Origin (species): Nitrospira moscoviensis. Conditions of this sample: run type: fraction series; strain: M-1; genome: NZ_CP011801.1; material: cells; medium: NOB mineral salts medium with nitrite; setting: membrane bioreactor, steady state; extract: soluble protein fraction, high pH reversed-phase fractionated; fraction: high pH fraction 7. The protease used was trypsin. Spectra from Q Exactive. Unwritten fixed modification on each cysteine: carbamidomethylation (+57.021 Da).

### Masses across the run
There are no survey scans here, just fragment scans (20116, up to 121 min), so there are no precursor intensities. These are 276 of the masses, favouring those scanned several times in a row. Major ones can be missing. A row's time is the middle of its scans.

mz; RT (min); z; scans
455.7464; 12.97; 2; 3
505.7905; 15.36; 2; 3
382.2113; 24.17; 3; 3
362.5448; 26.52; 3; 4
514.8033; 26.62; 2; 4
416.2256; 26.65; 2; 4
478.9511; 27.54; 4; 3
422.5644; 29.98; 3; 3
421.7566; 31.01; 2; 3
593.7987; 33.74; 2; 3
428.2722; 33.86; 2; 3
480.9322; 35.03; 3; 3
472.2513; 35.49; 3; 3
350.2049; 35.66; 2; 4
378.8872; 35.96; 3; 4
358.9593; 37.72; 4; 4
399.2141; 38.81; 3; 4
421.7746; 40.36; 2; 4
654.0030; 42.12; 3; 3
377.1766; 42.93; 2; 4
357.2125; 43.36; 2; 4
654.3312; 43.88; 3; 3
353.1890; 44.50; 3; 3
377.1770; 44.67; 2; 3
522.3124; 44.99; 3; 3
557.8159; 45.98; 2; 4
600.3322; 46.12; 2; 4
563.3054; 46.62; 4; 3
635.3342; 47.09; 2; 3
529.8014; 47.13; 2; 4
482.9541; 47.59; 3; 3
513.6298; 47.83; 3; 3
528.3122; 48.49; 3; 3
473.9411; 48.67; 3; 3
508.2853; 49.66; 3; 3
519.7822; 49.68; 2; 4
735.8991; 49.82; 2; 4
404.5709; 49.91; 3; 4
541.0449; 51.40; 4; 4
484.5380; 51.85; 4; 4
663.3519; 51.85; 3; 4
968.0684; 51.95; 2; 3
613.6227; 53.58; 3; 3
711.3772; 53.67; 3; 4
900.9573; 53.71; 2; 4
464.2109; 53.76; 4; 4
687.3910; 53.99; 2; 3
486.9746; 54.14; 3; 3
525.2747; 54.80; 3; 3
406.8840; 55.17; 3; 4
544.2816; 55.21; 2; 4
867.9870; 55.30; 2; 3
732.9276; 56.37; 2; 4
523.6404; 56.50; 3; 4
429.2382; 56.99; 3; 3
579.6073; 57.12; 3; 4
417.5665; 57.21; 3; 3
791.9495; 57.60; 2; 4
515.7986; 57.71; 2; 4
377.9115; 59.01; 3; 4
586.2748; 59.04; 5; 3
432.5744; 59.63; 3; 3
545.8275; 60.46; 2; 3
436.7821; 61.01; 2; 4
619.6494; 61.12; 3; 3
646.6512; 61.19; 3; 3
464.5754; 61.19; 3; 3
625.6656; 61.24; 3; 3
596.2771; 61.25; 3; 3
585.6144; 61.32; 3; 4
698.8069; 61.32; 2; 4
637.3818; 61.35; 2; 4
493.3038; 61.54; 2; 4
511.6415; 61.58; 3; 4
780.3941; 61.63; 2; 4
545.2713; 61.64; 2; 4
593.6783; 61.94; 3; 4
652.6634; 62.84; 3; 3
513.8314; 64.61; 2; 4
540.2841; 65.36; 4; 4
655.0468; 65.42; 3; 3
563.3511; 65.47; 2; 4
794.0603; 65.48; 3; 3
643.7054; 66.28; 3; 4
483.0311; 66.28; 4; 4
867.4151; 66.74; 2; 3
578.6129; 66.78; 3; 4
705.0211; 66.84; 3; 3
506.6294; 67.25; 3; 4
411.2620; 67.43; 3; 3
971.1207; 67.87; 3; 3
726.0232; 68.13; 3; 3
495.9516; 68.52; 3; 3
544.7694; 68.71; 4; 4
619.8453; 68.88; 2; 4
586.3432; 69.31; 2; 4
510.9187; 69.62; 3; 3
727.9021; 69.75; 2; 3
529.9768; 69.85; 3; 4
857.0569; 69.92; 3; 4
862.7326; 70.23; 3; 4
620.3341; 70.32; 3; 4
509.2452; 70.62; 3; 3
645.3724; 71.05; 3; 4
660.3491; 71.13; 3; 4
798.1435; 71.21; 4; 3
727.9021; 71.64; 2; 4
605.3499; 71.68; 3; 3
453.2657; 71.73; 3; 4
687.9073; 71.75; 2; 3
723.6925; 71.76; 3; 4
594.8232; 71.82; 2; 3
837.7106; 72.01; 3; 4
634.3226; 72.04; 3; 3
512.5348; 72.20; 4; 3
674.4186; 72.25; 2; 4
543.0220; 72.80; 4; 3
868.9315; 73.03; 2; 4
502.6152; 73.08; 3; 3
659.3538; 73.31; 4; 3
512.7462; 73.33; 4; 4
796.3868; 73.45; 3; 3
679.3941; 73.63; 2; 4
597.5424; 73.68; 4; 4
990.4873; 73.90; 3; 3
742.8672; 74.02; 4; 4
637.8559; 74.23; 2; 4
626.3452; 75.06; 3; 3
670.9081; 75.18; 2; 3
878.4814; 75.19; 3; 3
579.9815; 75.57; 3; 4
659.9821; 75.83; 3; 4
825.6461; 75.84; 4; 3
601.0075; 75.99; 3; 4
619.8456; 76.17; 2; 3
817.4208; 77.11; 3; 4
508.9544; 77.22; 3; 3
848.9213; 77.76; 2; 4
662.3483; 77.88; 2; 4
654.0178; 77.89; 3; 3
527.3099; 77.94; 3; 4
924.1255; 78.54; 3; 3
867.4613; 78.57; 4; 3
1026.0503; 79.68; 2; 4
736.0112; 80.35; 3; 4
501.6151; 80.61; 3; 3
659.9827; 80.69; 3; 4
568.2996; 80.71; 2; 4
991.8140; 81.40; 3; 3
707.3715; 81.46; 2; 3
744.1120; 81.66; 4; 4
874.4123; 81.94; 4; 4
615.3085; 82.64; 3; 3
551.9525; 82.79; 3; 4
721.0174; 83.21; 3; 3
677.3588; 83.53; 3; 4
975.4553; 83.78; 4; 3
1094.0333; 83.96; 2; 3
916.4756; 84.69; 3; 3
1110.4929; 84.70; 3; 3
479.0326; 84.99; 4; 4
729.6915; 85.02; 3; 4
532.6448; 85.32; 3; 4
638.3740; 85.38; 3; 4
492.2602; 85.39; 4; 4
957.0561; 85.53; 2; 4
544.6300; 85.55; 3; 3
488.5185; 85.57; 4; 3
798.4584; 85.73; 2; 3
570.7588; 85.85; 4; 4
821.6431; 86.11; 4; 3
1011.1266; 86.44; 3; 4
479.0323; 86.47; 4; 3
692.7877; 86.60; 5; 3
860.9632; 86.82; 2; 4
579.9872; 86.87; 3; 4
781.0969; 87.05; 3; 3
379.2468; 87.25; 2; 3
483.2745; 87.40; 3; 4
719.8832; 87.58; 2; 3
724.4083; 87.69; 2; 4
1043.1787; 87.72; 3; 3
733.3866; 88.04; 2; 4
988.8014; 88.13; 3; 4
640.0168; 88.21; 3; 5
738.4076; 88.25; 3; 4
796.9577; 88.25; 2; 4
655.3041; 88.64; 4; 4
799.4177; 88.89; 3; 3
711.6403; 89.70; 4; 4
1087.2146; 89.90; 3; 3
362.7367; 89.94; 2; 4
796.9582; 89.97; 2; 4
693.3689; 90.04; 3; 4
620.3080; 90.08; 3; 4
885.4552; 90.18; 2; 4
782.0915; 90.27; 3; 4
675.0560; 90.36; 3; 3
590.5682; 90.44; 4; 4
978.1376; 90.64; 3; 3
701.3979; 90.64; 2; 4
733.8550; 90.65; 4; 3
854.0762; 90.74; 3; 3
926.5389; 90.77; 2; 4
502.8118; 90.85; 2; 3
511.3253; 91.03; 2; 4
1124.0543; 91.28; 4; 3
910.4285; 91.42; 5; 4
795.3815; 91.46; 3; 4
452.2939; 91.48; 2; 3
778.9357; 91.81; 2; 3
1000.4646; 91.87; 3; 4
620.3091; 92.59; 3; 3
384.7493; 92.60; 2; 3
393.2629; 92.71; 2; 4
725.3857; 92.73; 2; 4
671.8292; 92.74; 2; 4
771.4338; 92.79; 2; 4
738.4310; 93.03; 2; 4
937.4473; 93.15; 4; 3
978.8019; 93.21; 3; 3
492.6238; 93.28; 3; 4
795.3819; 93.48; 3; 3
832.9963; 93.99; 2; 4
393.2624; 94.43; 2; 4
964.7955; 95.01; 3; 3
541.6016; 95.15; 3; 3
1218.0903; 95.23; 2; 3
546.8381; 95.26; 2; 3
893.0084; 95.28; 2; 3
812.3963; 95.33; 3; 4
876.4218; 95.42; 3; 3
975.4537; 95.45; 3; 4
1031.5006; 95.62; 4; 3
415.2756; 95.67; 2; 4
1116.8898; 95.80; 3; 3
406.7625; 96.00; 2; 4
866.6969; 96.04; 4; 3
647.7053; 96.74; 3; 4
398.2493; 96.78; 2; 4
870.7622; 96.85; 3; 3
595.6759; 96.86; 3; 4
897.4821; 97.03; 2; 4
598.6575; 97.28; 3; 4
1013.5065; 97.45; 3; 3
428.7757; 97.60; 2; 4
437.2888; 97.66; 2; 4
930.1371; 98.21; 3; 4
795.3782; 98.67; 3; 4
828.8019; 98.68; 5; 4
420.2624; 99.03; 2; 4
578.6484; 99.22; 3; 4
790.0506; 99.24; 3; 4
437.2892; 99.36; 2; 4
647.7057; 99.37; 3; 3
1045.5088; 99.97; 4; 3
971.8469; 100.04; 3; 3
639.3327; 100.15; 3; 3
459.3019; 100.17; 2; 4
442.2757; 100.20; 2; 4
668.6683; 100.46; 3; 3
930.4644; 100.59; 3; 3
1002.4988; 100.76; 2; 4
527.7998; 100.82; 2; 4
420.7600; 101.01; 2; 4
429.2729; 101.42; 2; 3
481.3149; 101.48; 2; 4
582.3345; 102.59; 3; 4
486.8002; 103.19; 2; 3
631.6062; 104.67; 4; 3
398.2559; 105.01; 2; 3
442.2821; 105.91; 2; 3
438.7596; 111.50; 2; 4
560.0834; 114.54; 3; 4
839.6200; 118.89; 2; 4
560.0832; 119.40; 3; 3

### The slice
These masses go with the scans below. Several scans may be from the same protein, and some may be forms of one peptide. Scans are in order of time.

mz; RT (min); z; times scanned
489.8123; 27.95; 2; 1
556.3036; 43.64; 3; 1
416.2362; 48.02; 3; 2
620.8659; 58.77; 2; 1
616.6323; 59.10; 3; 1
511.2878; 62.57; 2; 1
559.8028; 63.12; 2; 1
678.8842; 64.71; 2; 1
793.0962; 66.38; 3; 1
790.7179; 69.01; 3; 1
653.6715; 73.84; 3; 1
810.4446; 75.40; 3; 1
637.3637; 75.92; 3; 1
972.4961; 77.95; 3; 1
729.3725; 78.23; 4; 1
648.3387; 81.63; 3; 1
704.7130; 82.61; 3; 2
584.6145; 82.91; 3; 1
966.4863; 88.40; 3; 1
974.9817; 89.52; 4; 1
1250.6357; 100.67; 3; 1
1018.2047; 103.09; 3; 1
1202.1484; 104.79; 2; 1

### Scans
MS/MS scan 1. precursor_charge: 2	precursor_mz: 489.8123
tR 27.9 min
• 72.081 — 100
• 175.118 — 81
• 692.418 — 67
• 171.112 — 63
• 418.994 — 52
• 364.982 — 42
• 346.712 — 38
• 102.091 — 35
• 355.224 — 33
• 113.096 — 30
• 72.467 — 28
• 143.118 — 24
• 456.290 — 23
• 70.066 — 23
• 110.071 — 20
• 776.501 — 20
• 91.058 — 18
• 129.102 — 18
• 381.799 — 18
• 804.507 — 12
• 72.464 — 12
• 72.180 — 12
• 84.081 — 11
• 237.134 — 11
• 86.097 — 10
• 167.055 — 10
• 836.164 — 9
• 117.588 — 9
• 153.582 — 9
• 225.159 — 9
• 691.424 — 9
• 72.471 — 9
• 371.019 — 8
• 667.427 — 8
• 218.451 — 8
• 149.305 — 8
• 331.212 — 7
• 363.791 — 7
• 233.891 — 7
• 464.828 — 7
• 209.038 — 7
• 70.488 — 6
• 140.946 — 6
Call: VAVPRPALR (prob. 0.98)
Peak identities: V immonium = 72.08 | y1+ = 175.12 | y6-NH3+ = 692.42 | b2+ = 171.11 | y6-NH3++ = 346.71 | y6++ = 355.22 | a2+ = 143.12 | y4+ = 456.29 | P immonium = 70.07 | b8+ = 804.51 | L/I immonium = 86.10 | b7+ = 691.42

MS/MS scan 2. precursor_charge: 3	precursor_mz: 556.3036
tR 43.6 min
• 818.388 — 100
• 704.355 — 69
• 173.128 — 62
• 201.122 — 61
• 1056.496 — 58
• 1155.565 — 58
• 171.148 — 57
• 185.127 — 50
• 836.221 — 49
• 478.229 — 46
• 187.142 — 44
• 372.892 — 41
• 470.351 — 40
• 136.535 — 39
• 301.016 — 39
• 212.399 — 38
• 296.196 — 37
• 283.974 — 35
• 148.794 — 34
Call: VTIVVVTHNMQQAAR (prob. 0.90)
Peak identities: y7+ = 818.39 | y6+ = 704.36 | a2+ = 173.13 | b2+ = 201.12 | y9+ = 1056.50 | y10+ = 1155.57 | y8++ = 478.23 | b3-H2O+ = 296.20

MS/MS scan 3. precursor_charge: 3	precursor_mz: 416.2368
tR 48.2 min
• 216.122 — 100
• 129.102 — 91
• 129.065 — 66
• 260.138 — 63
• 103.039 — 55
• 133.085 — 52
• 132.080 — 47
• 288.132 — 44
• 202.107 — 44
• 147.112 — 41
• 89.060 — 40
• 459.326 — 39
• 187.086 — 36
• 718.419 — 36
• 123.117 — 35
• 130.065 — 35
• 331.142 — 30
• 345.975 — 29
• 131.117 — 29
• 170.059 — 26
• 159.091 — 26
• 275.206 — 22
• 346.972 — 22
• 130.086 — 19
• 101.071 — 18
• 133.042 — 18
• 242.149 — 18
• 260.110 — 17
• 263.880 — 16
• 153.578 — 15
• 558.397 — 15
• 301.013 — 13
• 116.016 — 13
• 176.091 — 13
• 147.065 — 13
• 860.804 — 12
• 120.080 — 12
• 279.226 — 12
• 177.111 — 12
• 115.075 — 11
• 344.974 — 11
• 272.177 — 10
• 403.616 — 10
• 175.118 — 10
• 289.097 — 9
Call: TWLQCVALKK (prob. 0.99)
Peak identities: y1-H2O+ = 129.10 | a2+ = 260.14 | b2+ = 288.13 | y1+ = 147.11 | y4+ = 459.33 | y6+ = 718.42 | internal CVA = 331.14 | W immonium = 159.09 | y2+ = 275.21 | y1-NH3+ = 130.09 | Q immonium = 101.07 | C(cam) immonium = 133.04 | y5+ = 558.40

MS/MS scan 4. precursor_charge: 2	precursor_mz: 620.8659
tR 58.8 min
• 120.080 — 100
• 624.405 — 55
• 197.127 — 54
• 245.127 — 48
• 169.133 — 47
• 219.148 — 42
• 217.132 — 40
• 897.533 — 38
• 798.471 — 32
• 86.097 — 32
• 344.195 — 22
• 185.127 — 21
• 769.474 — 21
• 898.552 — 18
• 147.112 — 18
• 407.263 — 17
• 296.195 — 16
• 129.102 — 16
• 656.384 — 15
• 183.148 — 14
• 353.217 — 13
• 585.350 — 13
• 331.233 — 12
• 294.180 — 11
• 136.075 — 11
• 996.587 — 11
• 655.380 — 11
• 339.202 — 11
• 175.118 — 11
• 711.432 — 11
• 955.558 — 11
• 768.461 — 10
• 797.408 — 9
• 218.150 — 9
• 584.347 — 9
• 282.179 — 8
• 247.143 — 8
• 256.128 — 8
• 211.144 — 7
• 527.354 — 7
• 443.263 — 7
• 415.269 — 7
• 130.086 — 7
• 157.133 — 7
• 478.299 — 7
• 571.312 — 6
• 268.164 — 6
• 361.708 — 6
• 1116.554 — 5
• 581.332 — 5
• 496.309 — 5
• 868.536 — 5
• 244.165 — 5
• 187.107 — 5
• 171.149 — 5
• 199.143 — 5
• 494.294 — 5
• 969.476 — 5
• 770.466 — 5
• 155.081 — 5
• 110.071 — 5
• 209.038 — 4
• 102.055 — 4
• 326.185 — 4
Call: FPVVSSPPVLAK (prob. 0.99)
Peak identities: F immonium = 120.08 | y6+ = 624.41 | internal PV = 197.13 | b2+ = 245.13 | internal PV-CO = 169.13 | a2+ = 217.13 | y9+ = 897.53 | y8+ = 798.47 | L/I immonium = 86.10 | b3+ = 344.20 | internal LA = 185.13 | y1+ = 147.11 | internal PPVL = 407.26 | internal PVV = 296.20 | y1-H2O+ = 129.10 | y3+ = 331.23 | internal PPV = 294.18 | y7+ = 711.43 | y2+ = 218.15 | y5+ = 527.35 | b4+ = 443.26 | a4+ = 415.27 | y1-NH3+ = 130.09 | internal LA-CO = 157.13 | internal PPVLA = 478.30 | internal VS = 187.11 | internal VV-CO = 171.15 | internal VV = 199.14 | b3-H2O+ = 326.19

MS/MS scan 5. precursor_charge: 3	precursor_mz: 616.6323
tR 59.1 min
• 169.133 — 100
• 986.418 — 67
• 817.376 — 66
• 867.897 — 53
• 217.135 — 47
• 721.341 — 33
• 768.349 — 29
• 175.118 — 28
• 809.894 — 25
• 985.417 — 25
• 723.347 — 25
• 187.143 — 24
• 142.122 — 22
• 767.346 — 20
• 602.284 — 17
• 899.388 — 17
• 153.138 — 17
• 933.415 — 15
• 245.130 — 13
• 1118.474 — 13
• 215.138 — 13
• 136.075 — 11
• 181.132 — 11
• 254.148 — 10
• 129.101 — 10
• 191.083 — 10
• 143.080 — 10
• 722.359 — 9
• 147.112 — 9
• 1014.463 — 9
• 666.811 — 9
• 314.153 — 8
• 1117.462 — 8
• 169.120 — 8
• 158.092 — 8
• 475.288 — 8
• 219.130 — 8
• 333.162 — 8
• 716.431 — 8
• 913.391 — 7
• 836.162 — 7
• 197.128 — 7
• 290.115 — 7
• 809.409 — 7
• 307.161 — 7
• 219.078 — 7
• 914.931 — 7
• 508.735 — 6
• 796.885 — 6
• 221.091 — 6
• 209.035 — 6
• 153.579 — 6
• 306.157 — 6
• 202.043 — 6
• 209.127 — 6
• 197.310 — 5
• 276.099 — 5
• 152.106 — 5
Call: ITGMIENRPDWCLSR (prob. 0.99)
Peak identities: y13++ = 817.38 | y14++ = 867.90 | y5+ = 721.34 | y1+ = 175.12 | y11++ = 723.35 | a2+ = 187.14 | y9++ = 602.28 | y7+ = 933.42 | b2+ = 215.14 | b3-H2O+ = 254.15 | y10++ = 666.81 | y1-NH3+ = 158.09 | b2-H2O+ = 197.13 | internal TGM = 290.12

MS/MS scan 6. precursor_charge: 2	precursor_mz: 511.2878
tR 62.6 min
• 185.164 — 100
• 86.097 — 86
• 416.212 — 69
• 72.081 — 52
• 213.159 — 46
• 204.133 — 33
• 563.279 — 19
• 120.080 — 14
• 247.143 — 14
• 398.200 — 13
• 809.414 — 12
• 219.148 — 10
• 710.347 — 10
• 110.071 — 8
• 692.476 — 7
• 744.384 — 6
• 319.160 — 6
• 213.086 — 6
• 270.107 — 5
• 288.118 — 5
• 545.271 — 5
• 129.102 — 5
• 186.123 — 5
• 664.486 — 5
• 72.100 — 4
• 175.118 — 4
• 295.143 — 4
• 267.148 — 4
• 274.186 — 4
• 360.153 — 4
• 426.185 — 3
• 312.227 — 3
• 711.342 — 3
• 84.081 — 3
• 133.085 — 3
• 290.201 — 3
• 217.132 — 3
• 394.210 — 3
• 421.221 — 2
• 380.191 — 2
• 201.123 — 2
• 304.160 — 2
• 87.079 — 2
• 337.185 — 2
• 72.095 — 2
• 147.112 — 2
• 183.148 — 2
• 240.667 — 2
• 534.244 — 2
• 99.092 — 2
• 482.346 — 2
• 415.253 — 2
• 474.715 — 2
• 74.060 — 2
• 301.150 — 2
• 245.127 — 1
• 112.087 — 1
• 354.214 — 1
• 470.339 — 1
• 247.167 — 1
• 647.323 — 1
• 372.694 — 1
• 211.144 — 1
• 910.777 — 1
Call: VIVFFPDGK (prob. 0.99)
Peak identities: a2+ = 185.16 | L/I immonium = 86.10 | y4+ = 416.21 | V immonium = 72.08 | b2+ = 213.16 | y2+ = 204.13 | y5+ = 563.28 | F immonium = 120.08 | internal VF = 247.14 | y4-H2O+ = 398.20 | y7+ = 809.41 | internal VF-CO = 219.15 | y6+ = 710.35 | y3+ = 319.16 | internal PD = 213.09 | internal PDG = 270.11 | y5-H2O+ = 545.27 | y1-H2O+ = 129.10 | y2-H2O+ = 186.12 | internal FF = 295.14 | internal FF-CO = 267.15 | internal FPD = 360.15 | b3+ = 312.23 | K-NH3 immonium = 84.08 | internal FP-CO = 217.13 | internal VFF = 394.21 | y1+ = 147.11 | y3-H2O+ = 301.15 | internal FP = 245.13

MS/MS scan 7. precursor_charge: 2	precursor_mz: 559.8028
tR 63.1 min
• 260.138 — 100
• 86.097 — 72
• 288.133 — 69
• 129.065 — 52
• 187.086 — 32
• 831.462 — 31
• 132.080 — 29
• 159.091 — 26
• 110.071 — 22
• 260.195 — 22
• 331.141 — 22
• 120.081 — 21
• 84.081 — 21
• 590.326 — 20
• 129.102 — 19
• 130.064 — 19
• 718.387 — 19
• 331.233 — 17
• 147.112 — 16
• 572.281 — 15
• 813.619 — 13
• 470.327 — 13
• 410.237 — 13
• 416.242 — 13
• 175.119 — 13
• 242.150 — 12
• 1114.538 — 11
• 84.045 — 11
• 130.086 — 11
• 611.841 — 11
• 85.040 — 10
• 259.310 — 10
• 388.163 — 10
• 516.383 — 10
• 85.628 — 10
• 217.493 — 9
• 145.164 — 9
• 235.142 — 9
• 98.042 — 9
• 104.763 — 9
Against scan 3, the neutral mass is about 128.10 Da lighter. Recurring here: that scan's b2+ and y1+. Shifted by that mass: that scan's y4+ to 331.23 (y3+ here), y6+ to 590.33 (y5+ here).
Call: TWLQCVALK (prob. 0.99)
Peak identities: a2+ = 260.14 | L/I immonium = 86.10 | b2+ = 288.13 | y7+ = 831.46 | W immonium = 159.09 | y2+ = 260.20 | internal CVA = 331.14 | K-NH3 immonium = 84.08 | y5+ = 590.33 | y1-H2O+ = 129.10 | y6+ = 718.39 | y3+ = 331.23 | y1+ = 147.11 | y7++ = 416.24 | internal LQ = 242.15 | Q-NH3 immonium = 84.05 | y1-NH3+ = 130.09 | internal QCV = 388.16

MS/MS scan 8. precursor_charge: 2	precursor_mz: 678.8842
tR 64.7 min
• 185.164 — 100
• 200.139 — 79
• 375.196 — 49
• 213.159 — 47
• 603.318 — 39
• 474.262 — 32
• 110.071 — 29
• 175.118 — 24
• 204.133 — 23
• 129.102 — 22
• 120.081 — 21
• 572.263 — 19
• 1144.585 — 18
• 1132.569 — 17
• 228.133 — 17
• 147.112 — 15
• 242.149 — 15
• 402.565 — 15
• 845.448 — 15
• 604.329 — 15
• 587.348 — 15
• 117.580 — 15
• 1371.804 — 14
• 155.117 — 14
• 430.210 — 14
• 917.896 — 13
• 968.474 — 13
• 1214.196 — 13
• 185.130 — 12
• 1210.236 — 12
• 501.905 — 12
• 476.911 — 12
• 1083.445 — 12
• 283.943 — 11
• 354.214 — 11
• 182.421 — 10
Call: VLAGGMLQIVGNGK (prob. 0.90)
Peak identities: a2+ = 185.16 | y4+ = 375.20 | b2+ = 213.16 | y5+ = 474.26 | y2+ = 204.13 | y1-H2O+ = 129.10 | y1+ = 147.11 | internal LAG = 242.15 | y6+ = 587.35 | internal GMLQ = 430.21

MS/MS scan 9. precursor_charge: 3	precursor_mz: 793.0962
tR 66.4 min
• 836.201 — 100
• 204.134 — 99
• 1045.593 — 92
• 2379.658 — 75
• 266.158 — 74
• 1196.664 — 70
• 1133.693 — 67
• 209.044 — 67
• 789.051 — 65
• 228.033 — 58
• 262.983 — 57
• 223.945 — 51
Call: HKTLGVEGVQFHPESILTTVGK (prob. 0.60) or another sequence or form (prob. 0.40)
Peak identities: y2+ = 204.13 | b2+ = 266.16 | b11+ = 1196.66

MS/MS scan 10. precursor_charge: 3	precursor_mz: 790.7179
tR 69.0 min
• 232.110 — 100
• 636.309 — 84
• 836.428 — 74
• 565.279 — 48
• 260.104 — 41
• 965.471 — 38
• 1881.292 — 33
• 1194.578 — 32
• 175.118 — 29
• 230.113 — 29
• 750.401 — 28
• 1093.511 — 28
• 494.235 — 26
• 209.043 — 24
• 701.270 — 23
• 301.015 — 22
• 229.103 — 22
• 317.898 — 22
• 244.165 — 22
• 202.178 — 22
Call: CVSGTKPITTMTQESIAAMTSR (prob. 0.90)
Peak identities: a2+ = 232.11 | y6+ = 636.31 | y8+ = 836.43 | y5+ = 565.28 | b2+ = 260.10 | y9+ = 965.47 | y11+ = 1194.58 | y1+ = 175.12 | internal TQ = 230.11 | y10+ = 1093.51 | y4+ = 494.24

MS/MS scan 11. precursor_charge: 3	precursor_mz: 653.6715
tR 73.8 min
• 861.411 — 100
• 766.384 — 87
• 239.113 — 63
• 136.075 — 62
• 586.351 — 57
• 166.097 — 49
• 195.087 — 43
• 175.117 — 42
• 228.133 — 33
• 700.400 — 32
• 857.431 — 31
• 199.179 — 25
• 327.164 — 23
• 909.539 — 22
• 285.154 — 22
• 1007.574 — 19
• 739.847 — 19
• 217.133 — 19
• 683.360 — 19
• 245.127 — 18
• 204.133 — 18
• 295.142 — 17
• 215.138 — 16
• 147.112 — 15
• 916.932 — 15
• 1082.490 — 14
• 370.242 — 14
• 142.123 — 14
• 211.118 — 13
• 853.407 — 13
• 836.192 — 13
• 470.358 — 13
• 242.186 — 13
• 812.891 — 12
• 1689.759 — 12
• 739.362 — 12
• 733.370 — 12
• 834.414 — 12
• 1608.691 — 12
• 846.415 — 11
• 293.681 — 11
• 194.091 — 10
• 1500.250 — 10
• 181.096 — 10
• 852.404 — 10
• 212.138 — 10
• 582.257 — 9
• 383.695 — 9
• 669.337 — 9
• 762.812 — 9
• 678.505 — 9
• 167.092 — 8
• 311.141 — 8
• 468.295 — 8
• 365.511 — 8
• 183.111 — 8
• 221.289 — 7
Call: M(ox)KFFLYADNLNPTQLK (prob. 0.90)
Peak identities: Y immonium = 136.08 | y5+ = 586.35 | y6+ = 700.40 | b5+ = 683.36 | y1+ = 147.11 | y3-H2O+ = 370.24 | y2-H2O+ = 242.19 | b6+ = 846.42 | y5++ = 293.68 | b2-CH4SO+ = 212.14

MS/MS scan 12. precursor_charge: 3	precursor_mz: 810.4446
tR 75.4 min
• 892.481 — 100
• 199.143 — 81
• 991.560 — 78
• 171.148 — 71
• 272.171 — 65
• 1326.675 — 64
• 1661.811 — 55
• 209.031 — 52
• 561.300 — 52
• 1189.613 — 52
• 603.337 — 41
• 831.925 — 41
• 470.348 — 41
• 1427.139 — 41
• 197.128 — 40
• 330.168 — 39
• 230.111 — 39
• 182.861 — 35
Call: VVLQTLLPTHHAIEAVTFGEPR via the M+1 peak (prob. 0.55) or another sequence or form (prob. 0.45)
Peak identities: b2+ = 199.14 | a2+ = 171.15 | y2+ = 272.17 | y12+ = 1326.68 | y15+ = 1661.81 | y11+ = 1189.61

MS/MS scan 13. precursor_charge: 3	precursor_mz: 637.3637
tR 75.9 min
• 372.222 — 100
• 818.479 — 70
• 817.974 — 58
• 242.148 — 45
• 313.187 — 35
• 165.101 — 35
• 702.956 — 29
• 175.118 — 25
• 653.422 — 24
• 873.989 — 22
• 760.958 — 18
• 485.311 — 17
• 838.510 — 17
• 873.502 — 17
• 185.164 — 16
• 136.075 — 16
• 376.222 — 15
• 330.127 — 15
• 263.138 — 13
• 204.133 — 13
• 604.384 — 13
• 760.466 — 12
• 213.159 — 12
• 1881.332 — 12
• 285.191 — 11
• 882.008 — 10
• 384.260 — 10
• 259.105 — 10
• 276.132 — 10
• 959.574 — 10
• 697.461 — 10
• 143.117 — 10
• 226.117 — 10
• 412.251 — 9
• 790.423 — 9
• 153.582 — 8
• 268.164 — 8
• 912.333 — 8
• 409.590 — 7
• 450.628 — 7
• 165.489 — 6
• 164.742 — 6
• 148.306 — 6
Call: FQDDVVVLRPLPALTAR (prob. 0.90)
Peak identities: y15++ 13C = 818.48 | y15++ = 817.97 | y3-H2O++ = 165.10 | y13++ = 702.96 | y1+ = 175.12 | y12++ = 653.42 | y8+ = 838.51 | y16-NH3++ = 873.50 | internal DDV = 330.13 | y14++ = 760.47 | y16++ = 882.01 | b2-NH3+ = 259.11 | b2+ = 276.13

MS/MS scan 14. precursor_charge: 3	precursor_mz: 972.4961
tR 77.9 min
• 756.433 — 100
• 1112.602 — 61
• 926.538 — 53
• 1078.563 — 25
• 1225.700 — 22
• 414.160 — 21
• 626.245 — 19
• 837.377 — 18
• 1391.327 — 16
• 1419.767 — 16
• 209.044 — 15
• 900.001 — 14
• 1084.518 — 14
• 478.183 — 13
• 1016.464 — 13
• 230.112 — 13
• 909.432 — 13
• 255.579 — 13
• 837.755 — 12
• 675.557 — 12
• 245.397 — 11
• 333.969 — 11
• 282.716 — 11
Call: QTSDQTVLQDHEIGHIWGIPAGTLAAR via the M+1 peak (prob. 0.85) or another sequence or form (prob. 0.15)
Peak identities: y8+ = 756.43 | y10+ = 926.54 | y12+ = 1225.70 | b4-H2O+ = 414.16 | y14+ = 1419.77 | b2+ = 230.11

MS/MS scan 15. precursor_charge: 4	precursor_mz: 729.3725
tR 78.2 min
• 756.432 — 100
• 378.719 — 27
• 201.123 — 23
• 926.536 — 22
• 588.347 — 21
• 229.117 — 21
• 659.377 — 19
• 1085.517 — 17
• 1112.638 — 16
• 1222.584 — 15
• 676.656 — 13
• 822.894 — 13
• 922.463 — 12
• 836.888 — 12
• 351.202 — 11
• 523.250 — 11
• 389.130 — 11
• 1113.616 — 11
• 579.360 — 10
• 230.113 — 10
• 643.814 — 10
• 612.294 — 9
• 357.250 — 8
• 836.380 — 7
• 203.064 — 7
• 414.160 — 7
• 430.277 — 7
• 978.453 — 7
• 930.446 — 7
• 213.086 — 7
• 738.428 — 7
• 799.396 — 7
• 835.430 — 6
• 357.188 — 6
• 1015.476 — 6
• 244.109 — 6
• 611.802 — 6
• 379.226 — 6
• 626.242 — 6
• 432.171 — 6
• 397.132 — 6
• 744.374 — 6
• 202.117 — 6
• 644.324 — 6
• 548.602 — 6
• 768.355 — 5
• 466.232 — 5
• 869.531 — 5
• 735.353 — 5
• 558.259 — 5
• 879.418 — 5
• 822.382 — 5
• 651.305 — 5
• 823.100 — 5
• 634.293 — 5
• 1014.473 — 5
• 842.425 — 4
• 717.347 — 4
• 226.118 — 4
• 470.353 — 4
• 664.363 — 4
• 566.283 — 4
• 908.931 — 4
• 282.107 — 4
Call: QTSDQTVLQDHEIGHIWGIPAGTLAAR (prob. 0.90)
Peak identities: y8+ = 756.43 | y8++ = 378.72 | internal TV = 201.12 | y10+ = 926.54 | y6+ = 588.35 | y7+ = 659.38 | y11+ = 1112.64 | b15-NH3++ = 836.89 | b2+ = 230.11 | b15-H2O++ = 836.38 | internal SD = 203.06 | b4-H2O+ = 414.16 | y4+ = 430.28 | b2-NH3+ = 213.09 | y8-H2O+ = 738.43 | internal IWG = 357.19 | internal WG = 244.11 | b4+ = 432.17 | a2+ = 202.12 | b14-NH3++ = 768.36 | y9+ = 869.53 | b18-H2O++ = 1014.47 | internal PAG = 226.12
Probably co-isolated: LDSGEDVFVHYSALQGDGFK/3 at m/z 728.68, with b2+ = 229.12 | y3+ = 351.20 | y5+ = 523.25 | y6+ = 651.31 | y8+ = 835.43 | y9+ = 922.46 | y10+ = 1085.52 | y11+ = 1222.58

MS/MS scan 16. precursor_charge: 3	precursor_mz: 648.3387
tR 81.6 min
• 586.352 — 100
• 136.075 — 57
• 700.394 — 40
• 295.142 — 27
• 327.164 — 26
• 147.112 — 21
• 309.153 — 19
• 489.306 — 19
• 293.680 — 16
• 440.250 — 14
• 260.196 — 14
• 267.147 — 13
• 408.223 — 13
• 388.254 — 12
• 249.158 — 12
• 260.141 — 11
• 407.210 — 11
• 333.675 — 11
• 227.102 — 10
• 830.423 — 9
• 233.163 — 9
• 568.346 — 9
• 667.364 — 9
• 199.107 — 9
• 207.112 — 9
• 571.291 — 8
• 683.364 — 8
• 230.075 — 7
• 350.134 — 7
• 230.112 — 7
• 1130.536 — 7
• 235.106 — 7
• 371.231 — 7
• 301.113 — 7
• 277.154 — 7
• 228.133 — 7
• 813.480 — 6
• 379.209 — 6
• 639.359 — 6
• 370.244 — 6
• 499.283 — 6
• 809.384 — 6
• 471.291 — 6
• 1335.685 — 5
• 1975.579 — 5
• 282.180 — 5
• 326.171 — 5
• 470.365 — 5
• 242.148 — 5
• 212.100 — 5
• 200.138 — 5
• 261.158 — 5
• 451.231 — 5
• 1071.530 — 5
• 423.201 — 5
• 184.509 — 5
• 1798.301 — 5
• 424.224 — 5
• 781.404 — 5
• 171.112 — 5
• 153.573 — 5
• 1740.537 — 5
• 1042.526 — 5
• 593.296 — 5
Relative to scan 11, the neutral mass is about 16.00 Da lighter. The peaks in common include scan 11's y1+, y5+, y5++ and y6+. Shifted by that mass: that scan's b5+ to 667.36, b6+ to 830.42.
Call: MKFFLYADNLNPTQLK (prob. 0.99)
Peak identities: y5+ = 586.35 | Y immonium = 136.08 | y6+ = 700.39 | internal FF = 295.14 | internal PTQ = 327.16 | y1+ = 147.11 | internal PTQ-H2O = 309.15 | y4+ = 489.31 | y5++ = 293.68 | internal PTQL = 440.25 | y2+ = 260.20 | internal FF-CO = 267.15 | internal FFL = 408.22 | y3+ = 388.25 | internal LY-CO = 249.16 | b2+ = 260.14 | b3+ = 407.21 | b6+ = 830.42 | internal FL-CO = 233.16 | y5-H2O+ = 568.35 | b5+ = 667.36 | internal PT = 199.11 | internal YA-CO = 207.11 | internal FFLY = 571.29 | y6-NH3+ = 683.36 | internal DN = 230.08 | internal YAD = 350.13 | internal TQ = 230.11 | b9+ = 1130.54 | internal YA = 235.11 | y3-NH3+ = 371.23 | internal ADN = 301.11 | internal LY = 277.15 | internal NL = 228.13 | y7+ = 813.48 | y3-H2O+ = 370.24 | y4-H2O+ = 471.29 | internal QL = 242.15 | internal NP = 212.10 | internal NL-CO = 200.14 | internal FL = 261.16 | b7++ = 451.23 | internal FLY = 424.22 | internal PT-CO = 171.11

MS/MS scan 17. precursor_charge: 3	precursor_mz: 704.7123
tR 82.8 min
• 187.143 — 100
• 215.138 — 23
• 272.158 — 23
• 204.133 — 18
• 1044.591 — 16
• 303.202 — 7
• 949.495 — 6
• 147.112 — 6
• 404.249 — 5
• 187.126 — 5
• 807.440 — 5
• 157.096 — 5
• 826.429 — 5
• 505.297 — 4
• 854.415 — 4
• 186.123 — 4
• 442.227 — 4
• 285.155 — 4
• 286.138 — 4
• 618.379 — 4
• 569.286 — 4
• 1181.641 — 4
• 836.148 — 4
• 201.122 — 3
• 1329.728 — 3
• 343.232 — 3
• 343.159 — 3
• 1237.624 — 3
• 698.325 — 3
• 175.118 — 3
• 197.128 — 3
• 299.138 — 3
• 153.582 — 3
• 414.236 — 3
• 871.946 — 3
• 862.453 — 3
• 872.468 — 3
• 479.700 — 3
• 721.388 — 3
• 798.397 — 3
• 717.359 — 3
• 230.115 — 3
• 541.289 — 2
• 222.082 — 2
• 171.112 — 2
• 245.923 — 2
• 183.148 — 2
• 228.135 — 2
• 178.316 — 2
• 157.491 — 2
Call: TLGVEGVQFHPESILTTVGK (prob. 0.99)
Peak identities: a2+ = 187.14 | b2+ = 215.14 | b3+ = 272.16 | y2+ = 204.13 | y10+ = 1044.59 | y3+ = 303.20 | y18++ = 949.50 | y1+ = 147.11 | y4+ = 404.25 | internal GV = 157.10 | y5+ = 505.30 | y2-H2O+ = 186.12 | internal GVQ = 285.16 | internal GVE = 286.14 | y6+ = 618.38 | y11+ = 1181.64 | internal SI = 201.12 | internal GVEG = 343.16 | b2-H2O+ = 197.13 | y16-H2O++ = 862.45 | internal LG = 171.11 | internal VQ = 228.14

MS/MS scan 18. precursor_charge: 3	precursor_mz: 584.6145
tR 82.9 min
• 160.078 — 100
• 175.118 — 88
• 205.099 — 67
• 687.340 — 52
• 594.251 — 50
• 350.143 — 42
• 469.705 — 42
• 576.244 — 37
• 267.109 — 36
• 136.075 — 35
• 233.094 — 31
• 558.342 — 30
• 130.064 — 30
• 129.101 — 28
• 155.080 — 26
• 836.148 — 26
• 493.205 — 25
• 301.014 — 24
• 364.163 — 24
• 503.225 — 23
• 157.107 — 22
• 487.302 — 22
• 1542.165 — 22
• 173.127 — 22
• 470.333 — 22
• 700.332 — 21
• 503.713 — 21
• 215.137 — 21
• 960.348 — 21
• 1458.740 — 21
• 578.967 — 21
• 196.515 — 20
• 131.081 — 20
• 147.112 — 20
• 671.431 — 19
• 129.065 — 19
Call: no reliable match

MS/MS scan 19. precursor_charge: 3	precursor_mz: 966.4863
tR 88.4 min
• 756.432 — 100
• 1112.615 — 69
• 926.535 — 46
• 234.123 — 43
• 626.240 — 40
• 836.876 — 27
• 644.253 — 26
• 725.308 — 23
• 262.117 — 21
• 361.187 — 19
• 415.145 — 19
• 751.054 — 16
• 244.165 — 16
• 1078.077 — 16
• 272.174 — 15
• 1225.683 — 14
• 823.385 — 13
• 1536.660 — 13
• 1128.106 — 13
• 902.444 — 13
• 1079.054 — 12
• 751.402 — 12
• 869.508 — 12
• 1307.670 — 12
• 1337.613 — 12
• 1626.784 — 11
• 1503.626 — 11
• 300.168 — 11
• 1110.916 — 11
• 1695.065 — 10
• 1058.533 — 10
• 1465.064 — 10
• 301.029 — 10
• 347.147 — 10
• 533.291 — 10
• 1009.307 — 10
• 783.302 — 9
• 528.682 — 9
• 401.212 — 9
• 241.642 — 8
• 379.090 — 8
Relative to scan 15, this peptide measures about 17.02 Da lighter. Recurring here: that scan's y8+, y10+ and y11+. Moved by the same mass: that scan's b4+ to 415.15.
Call: (pyro)-QTSDQTVLQDHEIGHIWGIPAGTLAAR (prob. 0.90)
Peak identities: y8+ = 756.43 | y11+ = 1112.62 | y10+ = 926.54 | b6-H2O+ = 626.24 | b15++ = 836.88 | b6+ = 644.25 | b7-H2O+ = 725.31 | b4+ = 415.15 | y20++ = 1078.08 | y12+ = 1225.68 | y9+ = 869.51 | y3-NH3+ = 300.17

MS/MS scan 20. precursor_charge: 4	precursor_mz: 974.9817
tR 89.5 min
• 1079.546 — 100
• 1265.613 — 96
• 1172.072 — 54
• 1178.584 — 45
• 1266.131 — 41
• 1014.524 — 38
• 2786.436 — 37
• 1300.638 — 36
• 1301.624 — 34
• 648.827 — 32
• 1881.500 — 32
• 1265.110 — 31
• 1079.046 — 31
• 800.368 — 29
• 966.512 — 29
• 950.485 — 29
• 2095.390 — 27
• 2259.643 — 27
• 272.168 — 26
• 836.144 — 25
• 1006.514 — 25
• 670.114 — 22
Call: ANLPQREPEM(ox)LAWWEQQQLYEQIQQAGQGRPR via the M+2 peak (prob. 0.55) or another sequence or form (prob. 0.45)
Peak identities: y18++ 13C = 1079.55 | y20++ 13C = 1265.61 | y19++ = 1172.07 | y17++ = 1014.52 | y21++ = 1300.64 | y20++ = 1265.11 | y18++ = 1079.05 | y16++ = 950.49 | y2+ = 272.17

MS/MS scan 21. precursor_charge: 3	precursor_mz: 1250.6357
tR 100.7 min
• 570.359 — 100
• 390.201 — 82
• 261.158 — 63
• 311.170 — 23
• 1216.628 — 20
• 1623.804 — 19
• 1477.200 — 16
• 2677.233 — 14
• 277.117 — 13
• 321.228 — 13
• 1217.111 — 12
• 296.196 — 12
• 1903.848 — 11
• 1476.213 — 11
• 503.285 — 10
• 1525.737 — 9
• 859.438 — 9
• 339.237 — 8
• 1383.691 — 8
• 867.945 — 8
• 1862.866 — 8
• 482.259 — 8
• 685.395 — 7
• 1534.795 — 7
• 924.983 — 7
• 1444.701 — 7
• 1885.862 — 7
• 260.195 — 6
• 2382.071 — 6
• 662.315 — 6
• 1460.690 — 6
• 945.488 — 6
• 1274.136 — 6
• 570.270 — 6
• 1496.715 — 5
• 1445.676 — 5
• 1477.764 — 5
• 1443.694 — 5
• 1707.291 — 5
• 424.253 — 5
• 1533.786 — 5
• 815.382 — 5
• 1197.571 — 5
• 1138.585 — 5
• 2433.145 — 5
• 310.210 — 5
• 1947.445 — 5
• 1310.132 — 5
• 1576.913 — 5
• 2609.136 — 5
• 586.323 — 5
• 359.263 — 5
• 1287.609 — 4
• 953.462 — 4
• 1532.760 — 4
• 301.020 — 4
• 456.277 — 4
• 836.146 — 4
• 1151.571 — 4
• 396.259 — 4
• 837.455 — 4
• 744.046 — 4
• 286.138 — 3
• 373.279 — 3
Call: IFELPVVGEFADGVARPLSSPASGTTYQSSDPNVIK via the M+1 peak (prob. 0.90)
Peak identities: y5+ = 570.36 | b3+ = 390.20 | b2+ = 261.16 | internal PNV = 311.17 | y24++ = 1216.63 | y32++ = 1623.80 | internal FE = 277.12 | internal PVV = 296.20 | y29++ = 1476.21 | b4+ = 503.29 | y30++ = 1525.74 | y8+ = 859.44 | internal PVVGE = 482.26 | y6+ = 685.40 | y2+ = 260.20 | y25++ = 1274.14 | y14+ = 1496.72 | internal PNVI = 424.25 | y22++ = 1138.59 | internal LPV = 310.21 | y3+ = 359.26 | b30++ = 1532.76 | y4-NH3+ = 456.28 | internal VGE = 286.14

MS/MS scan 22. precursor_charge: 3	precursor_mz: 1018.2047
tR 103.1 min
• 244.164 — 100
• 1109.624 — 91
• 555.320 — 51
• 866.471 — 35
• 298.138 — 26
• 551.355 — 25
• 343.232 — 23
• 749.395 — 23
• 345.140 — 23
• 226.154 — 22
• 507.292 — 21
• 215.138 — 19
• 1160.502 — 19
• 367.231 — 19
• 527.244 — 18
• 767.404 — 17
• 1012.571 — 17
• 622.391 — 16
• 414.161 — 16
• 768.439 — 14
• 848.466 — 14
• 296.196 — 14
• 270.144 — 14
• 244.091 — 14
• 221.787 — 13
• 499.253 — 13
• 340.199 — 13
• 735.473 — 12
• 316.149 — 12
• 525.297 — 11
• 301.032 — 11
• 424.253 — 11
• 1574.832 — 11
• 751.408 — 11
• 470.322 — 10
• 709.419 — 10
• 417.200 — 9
Call: DSITGAPVVALAALSSGSDQTPPFGGPLTVPK via the M+2 peak (prob. 0.60) or another sequence or form (prob. 0.40)
Peak identities: y2+ = 244.16 | y11+ = 1109.62 | y11++ = 555.32 | b3-H2O+ = 298.14 | internal PVVALA = 551.36 | y3+ = 343.23 | internal DQT = 345.14 | y2-H2O+ = 226.15 | internal IT = 215.14 | internal APVV = 367.23 | b6-H2O+ = 527.24 | y10+ = 1012.57 | internal PVV = 296.20 | internal DQ = 244.09 | b3+ = 316.15 | b4+ = 417.20

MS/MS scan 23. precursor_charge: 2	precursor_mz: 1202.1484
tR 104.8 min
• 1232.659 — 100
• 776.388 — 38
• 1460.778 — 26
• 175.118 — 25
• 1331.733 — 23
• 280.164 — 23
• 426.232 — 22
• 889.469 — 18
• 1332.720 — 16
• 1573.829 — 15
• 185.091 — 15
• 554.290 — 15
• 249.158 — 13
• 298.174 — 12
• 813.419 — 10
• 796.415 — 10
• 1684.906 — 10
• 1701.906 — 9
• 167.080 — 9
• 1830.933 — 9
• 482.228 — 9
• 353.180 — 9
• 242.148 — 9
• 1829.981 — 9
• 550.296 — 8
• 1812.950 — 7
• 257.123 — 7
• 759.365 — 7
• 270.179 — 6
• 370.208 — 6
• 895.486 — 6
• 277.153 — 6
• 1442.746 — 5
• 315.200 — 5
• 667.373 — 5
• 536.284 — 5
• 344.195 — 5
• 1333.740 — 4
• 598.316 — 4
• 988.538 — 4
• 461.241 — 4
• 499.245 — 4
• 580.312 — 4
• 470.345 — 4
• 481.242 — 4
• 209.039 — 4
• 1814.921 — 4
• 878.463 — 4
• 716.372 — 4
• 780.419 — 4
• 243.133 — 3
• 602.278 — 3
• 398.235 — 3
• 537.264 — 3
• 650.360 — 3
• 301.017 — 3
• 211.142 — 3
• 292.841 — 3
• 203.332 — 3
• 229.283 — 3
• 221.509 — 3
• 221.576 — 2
Call: YLPSIQQLEVPFVLPEFIDR (prob. 0.99)
Peak identities: y10+ = 1232.66 | y6+ = 776.39 | y12+ = 1460.78 | y1+ = 175.12 | y11+ = 1331.73 | internal LPS-H2O = 280.16 | internal PSIQ = 426.23 | y7+ = 889.47 | y13+ = 1573.83 | internal PS = 185.09 | internal PSIQQ = 554.29 | a2+ = 249.16 | internal LPS = 298.17 | b7-NH3+ = 813.42 | y14-NH3+ = 1684.91 | y14+ = 1701.91 | internal PS-H2O = 167.08 | internal IQ = 242.15 | y15+ = 1829.98 | y4+ = 550.30 | y15-NH3+ = 1812.95 | internal QQ = 257.12 | y6-NH3+ = 759.37 | internal IQQ = 370.21 | b2+ = 277.15 | y12-H2O+ = 1442.75 | internal PSIQQL = 667.37 | internal VPF = 344.20 | y8+ = 988.54 | b4+ = 461.24 | internal QQLE = 499.25 | internal LE = 243.13 | internal PEFID = 602.28 | internal LP = 211.14

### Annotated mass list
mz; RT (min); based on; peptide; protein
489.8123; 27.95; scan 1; VAVPRPALR; Uncharacterized protein (A0A0K2GDC5)
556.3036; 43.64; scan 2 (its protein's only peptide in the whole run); VTIVVVTHNMQQAAR; pstB (rests on one peptide)
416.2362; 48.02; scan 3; TWLQCVALKK; Uncharacterized protein (A0A0K2GDC5)
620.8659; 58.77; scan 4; FPVVSSPPVLAK; ileS
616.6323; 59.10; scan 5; ITGMIENRPDWCLSR; ileS
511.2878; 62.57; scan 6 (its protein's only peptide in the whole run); VIVFFPDGK; Uncharacterized protein (A0A0K2GIG8) (rests on one peptide)
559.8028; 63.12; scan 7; TWLQCVALK; Uncharacterized protein (A0A0K2GDC5)
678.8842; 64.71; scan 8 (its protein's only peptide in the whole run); VLAGGMLQIVGNGK; PKD/Chitinase domain-containing protein (A0A0K2GGH1) (rests on one peptide)
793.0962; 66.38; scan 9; HKTLGVEGVQFHPESILTTVGK (uncertain); pabA, if the peptide is right
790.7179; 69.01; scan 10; CVSGTKPITTMTQESIAAMTSR; Uncharacterized protein (A0A0K2GDC5)
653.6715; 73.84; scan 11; M(ox)KFFLYADNLNPTQLK; Gamma-glutamylcyclotransferase (A0A0K2GB37)
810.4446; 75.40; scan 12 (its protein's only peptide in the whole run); VVLQTLLPTHHAIEAVTFGEPR via the M+1 peak (uncertain); priA, if the peptide is right (rests on one peptide)
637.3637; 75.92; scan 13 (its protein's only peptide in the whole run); FQDDVVVLRPLPALTAR; Phosphatidylglycerol lysyltransferase C-terminal domain-containing protein (A0A0K2GHY4) (rests on one peptide)
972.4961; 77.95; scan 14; QTSDQTVLQDHEIGHIWGIPAGTLAAR via the M+1 peak; Uncharacterized protein (A0A0K2GDC5)
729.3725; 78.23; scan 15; QTSDQTVLQDHEIGHIWGIPAGTLAAR; Uncharacterized protein (A0A0K2GDC5)
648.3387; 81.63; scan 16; MKFFLYADNLNPTQLK; Gamma-glutamylcyclotransferase (A0A0K2GB37)
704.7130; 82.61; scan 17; TLGVEGVQFHPESILTTVGK; pabA
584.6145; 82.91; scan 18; unlabelled; -
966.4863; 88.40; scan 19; (pyro)-QTSDQTVLQDHEIGHIWGIPAGTLAAR; Uncharacterized protein (A0A0K2GDC5)
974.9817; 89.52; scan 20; ANLPQREPEM(ox)LAWWEQQQLYEQIQQAGQGRPR via the M+2 peak (uncertain); ileS, if the peptide is right
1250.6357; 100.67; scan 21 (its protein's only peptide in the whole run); IFELPVVGEFADGVARPLSSPASGTTYQSSDPNVIK via the M+1 peak; PKD/Chitinase domain-containing protein (A0A0K2GGH1) (rests on one peptide)
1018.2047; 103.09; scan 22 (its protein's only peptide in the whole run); DSITGAPVVALAALSSGSDQTPPFGGPLTVPK via the M+2 peak (uncertain); PKD/Chitinase domain-containing protein (A0A0K2GGH1), if the peptide is right (rests on one peptide)
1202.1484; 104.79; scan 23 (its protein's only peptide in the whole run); YLPSIQQLEVPFVLPEFIDR; Uncharacterized protein (A0A0K2GJV2) (rests on one peptide)

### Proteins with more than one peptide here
- Scans 1, 3, 7, 10, 14, 15 and 19: 5 peptides of Uncharacterized protein (NITMOv2_2530, A0A0K2GDC5). These scans cover residues 57-78, 93-102, 137-145 and 192-218 of its 394 residues.
- Scans 4 and 5: 2 peptides of Isoleucine--tRNA ligase (ileS, A0A0K2G8W7). These scans cover residues 213-224 and 463-477 of its 937 residues. Scan 20 may belong here too.
- Scans 8 and 21: 2 peptides of PKD/Chitinase domain-containing protein (NITMOv2_3663, A0A0K2GGH1). These scans cover residues 203-252 of its 371 residues. Scan 22 may belong here too.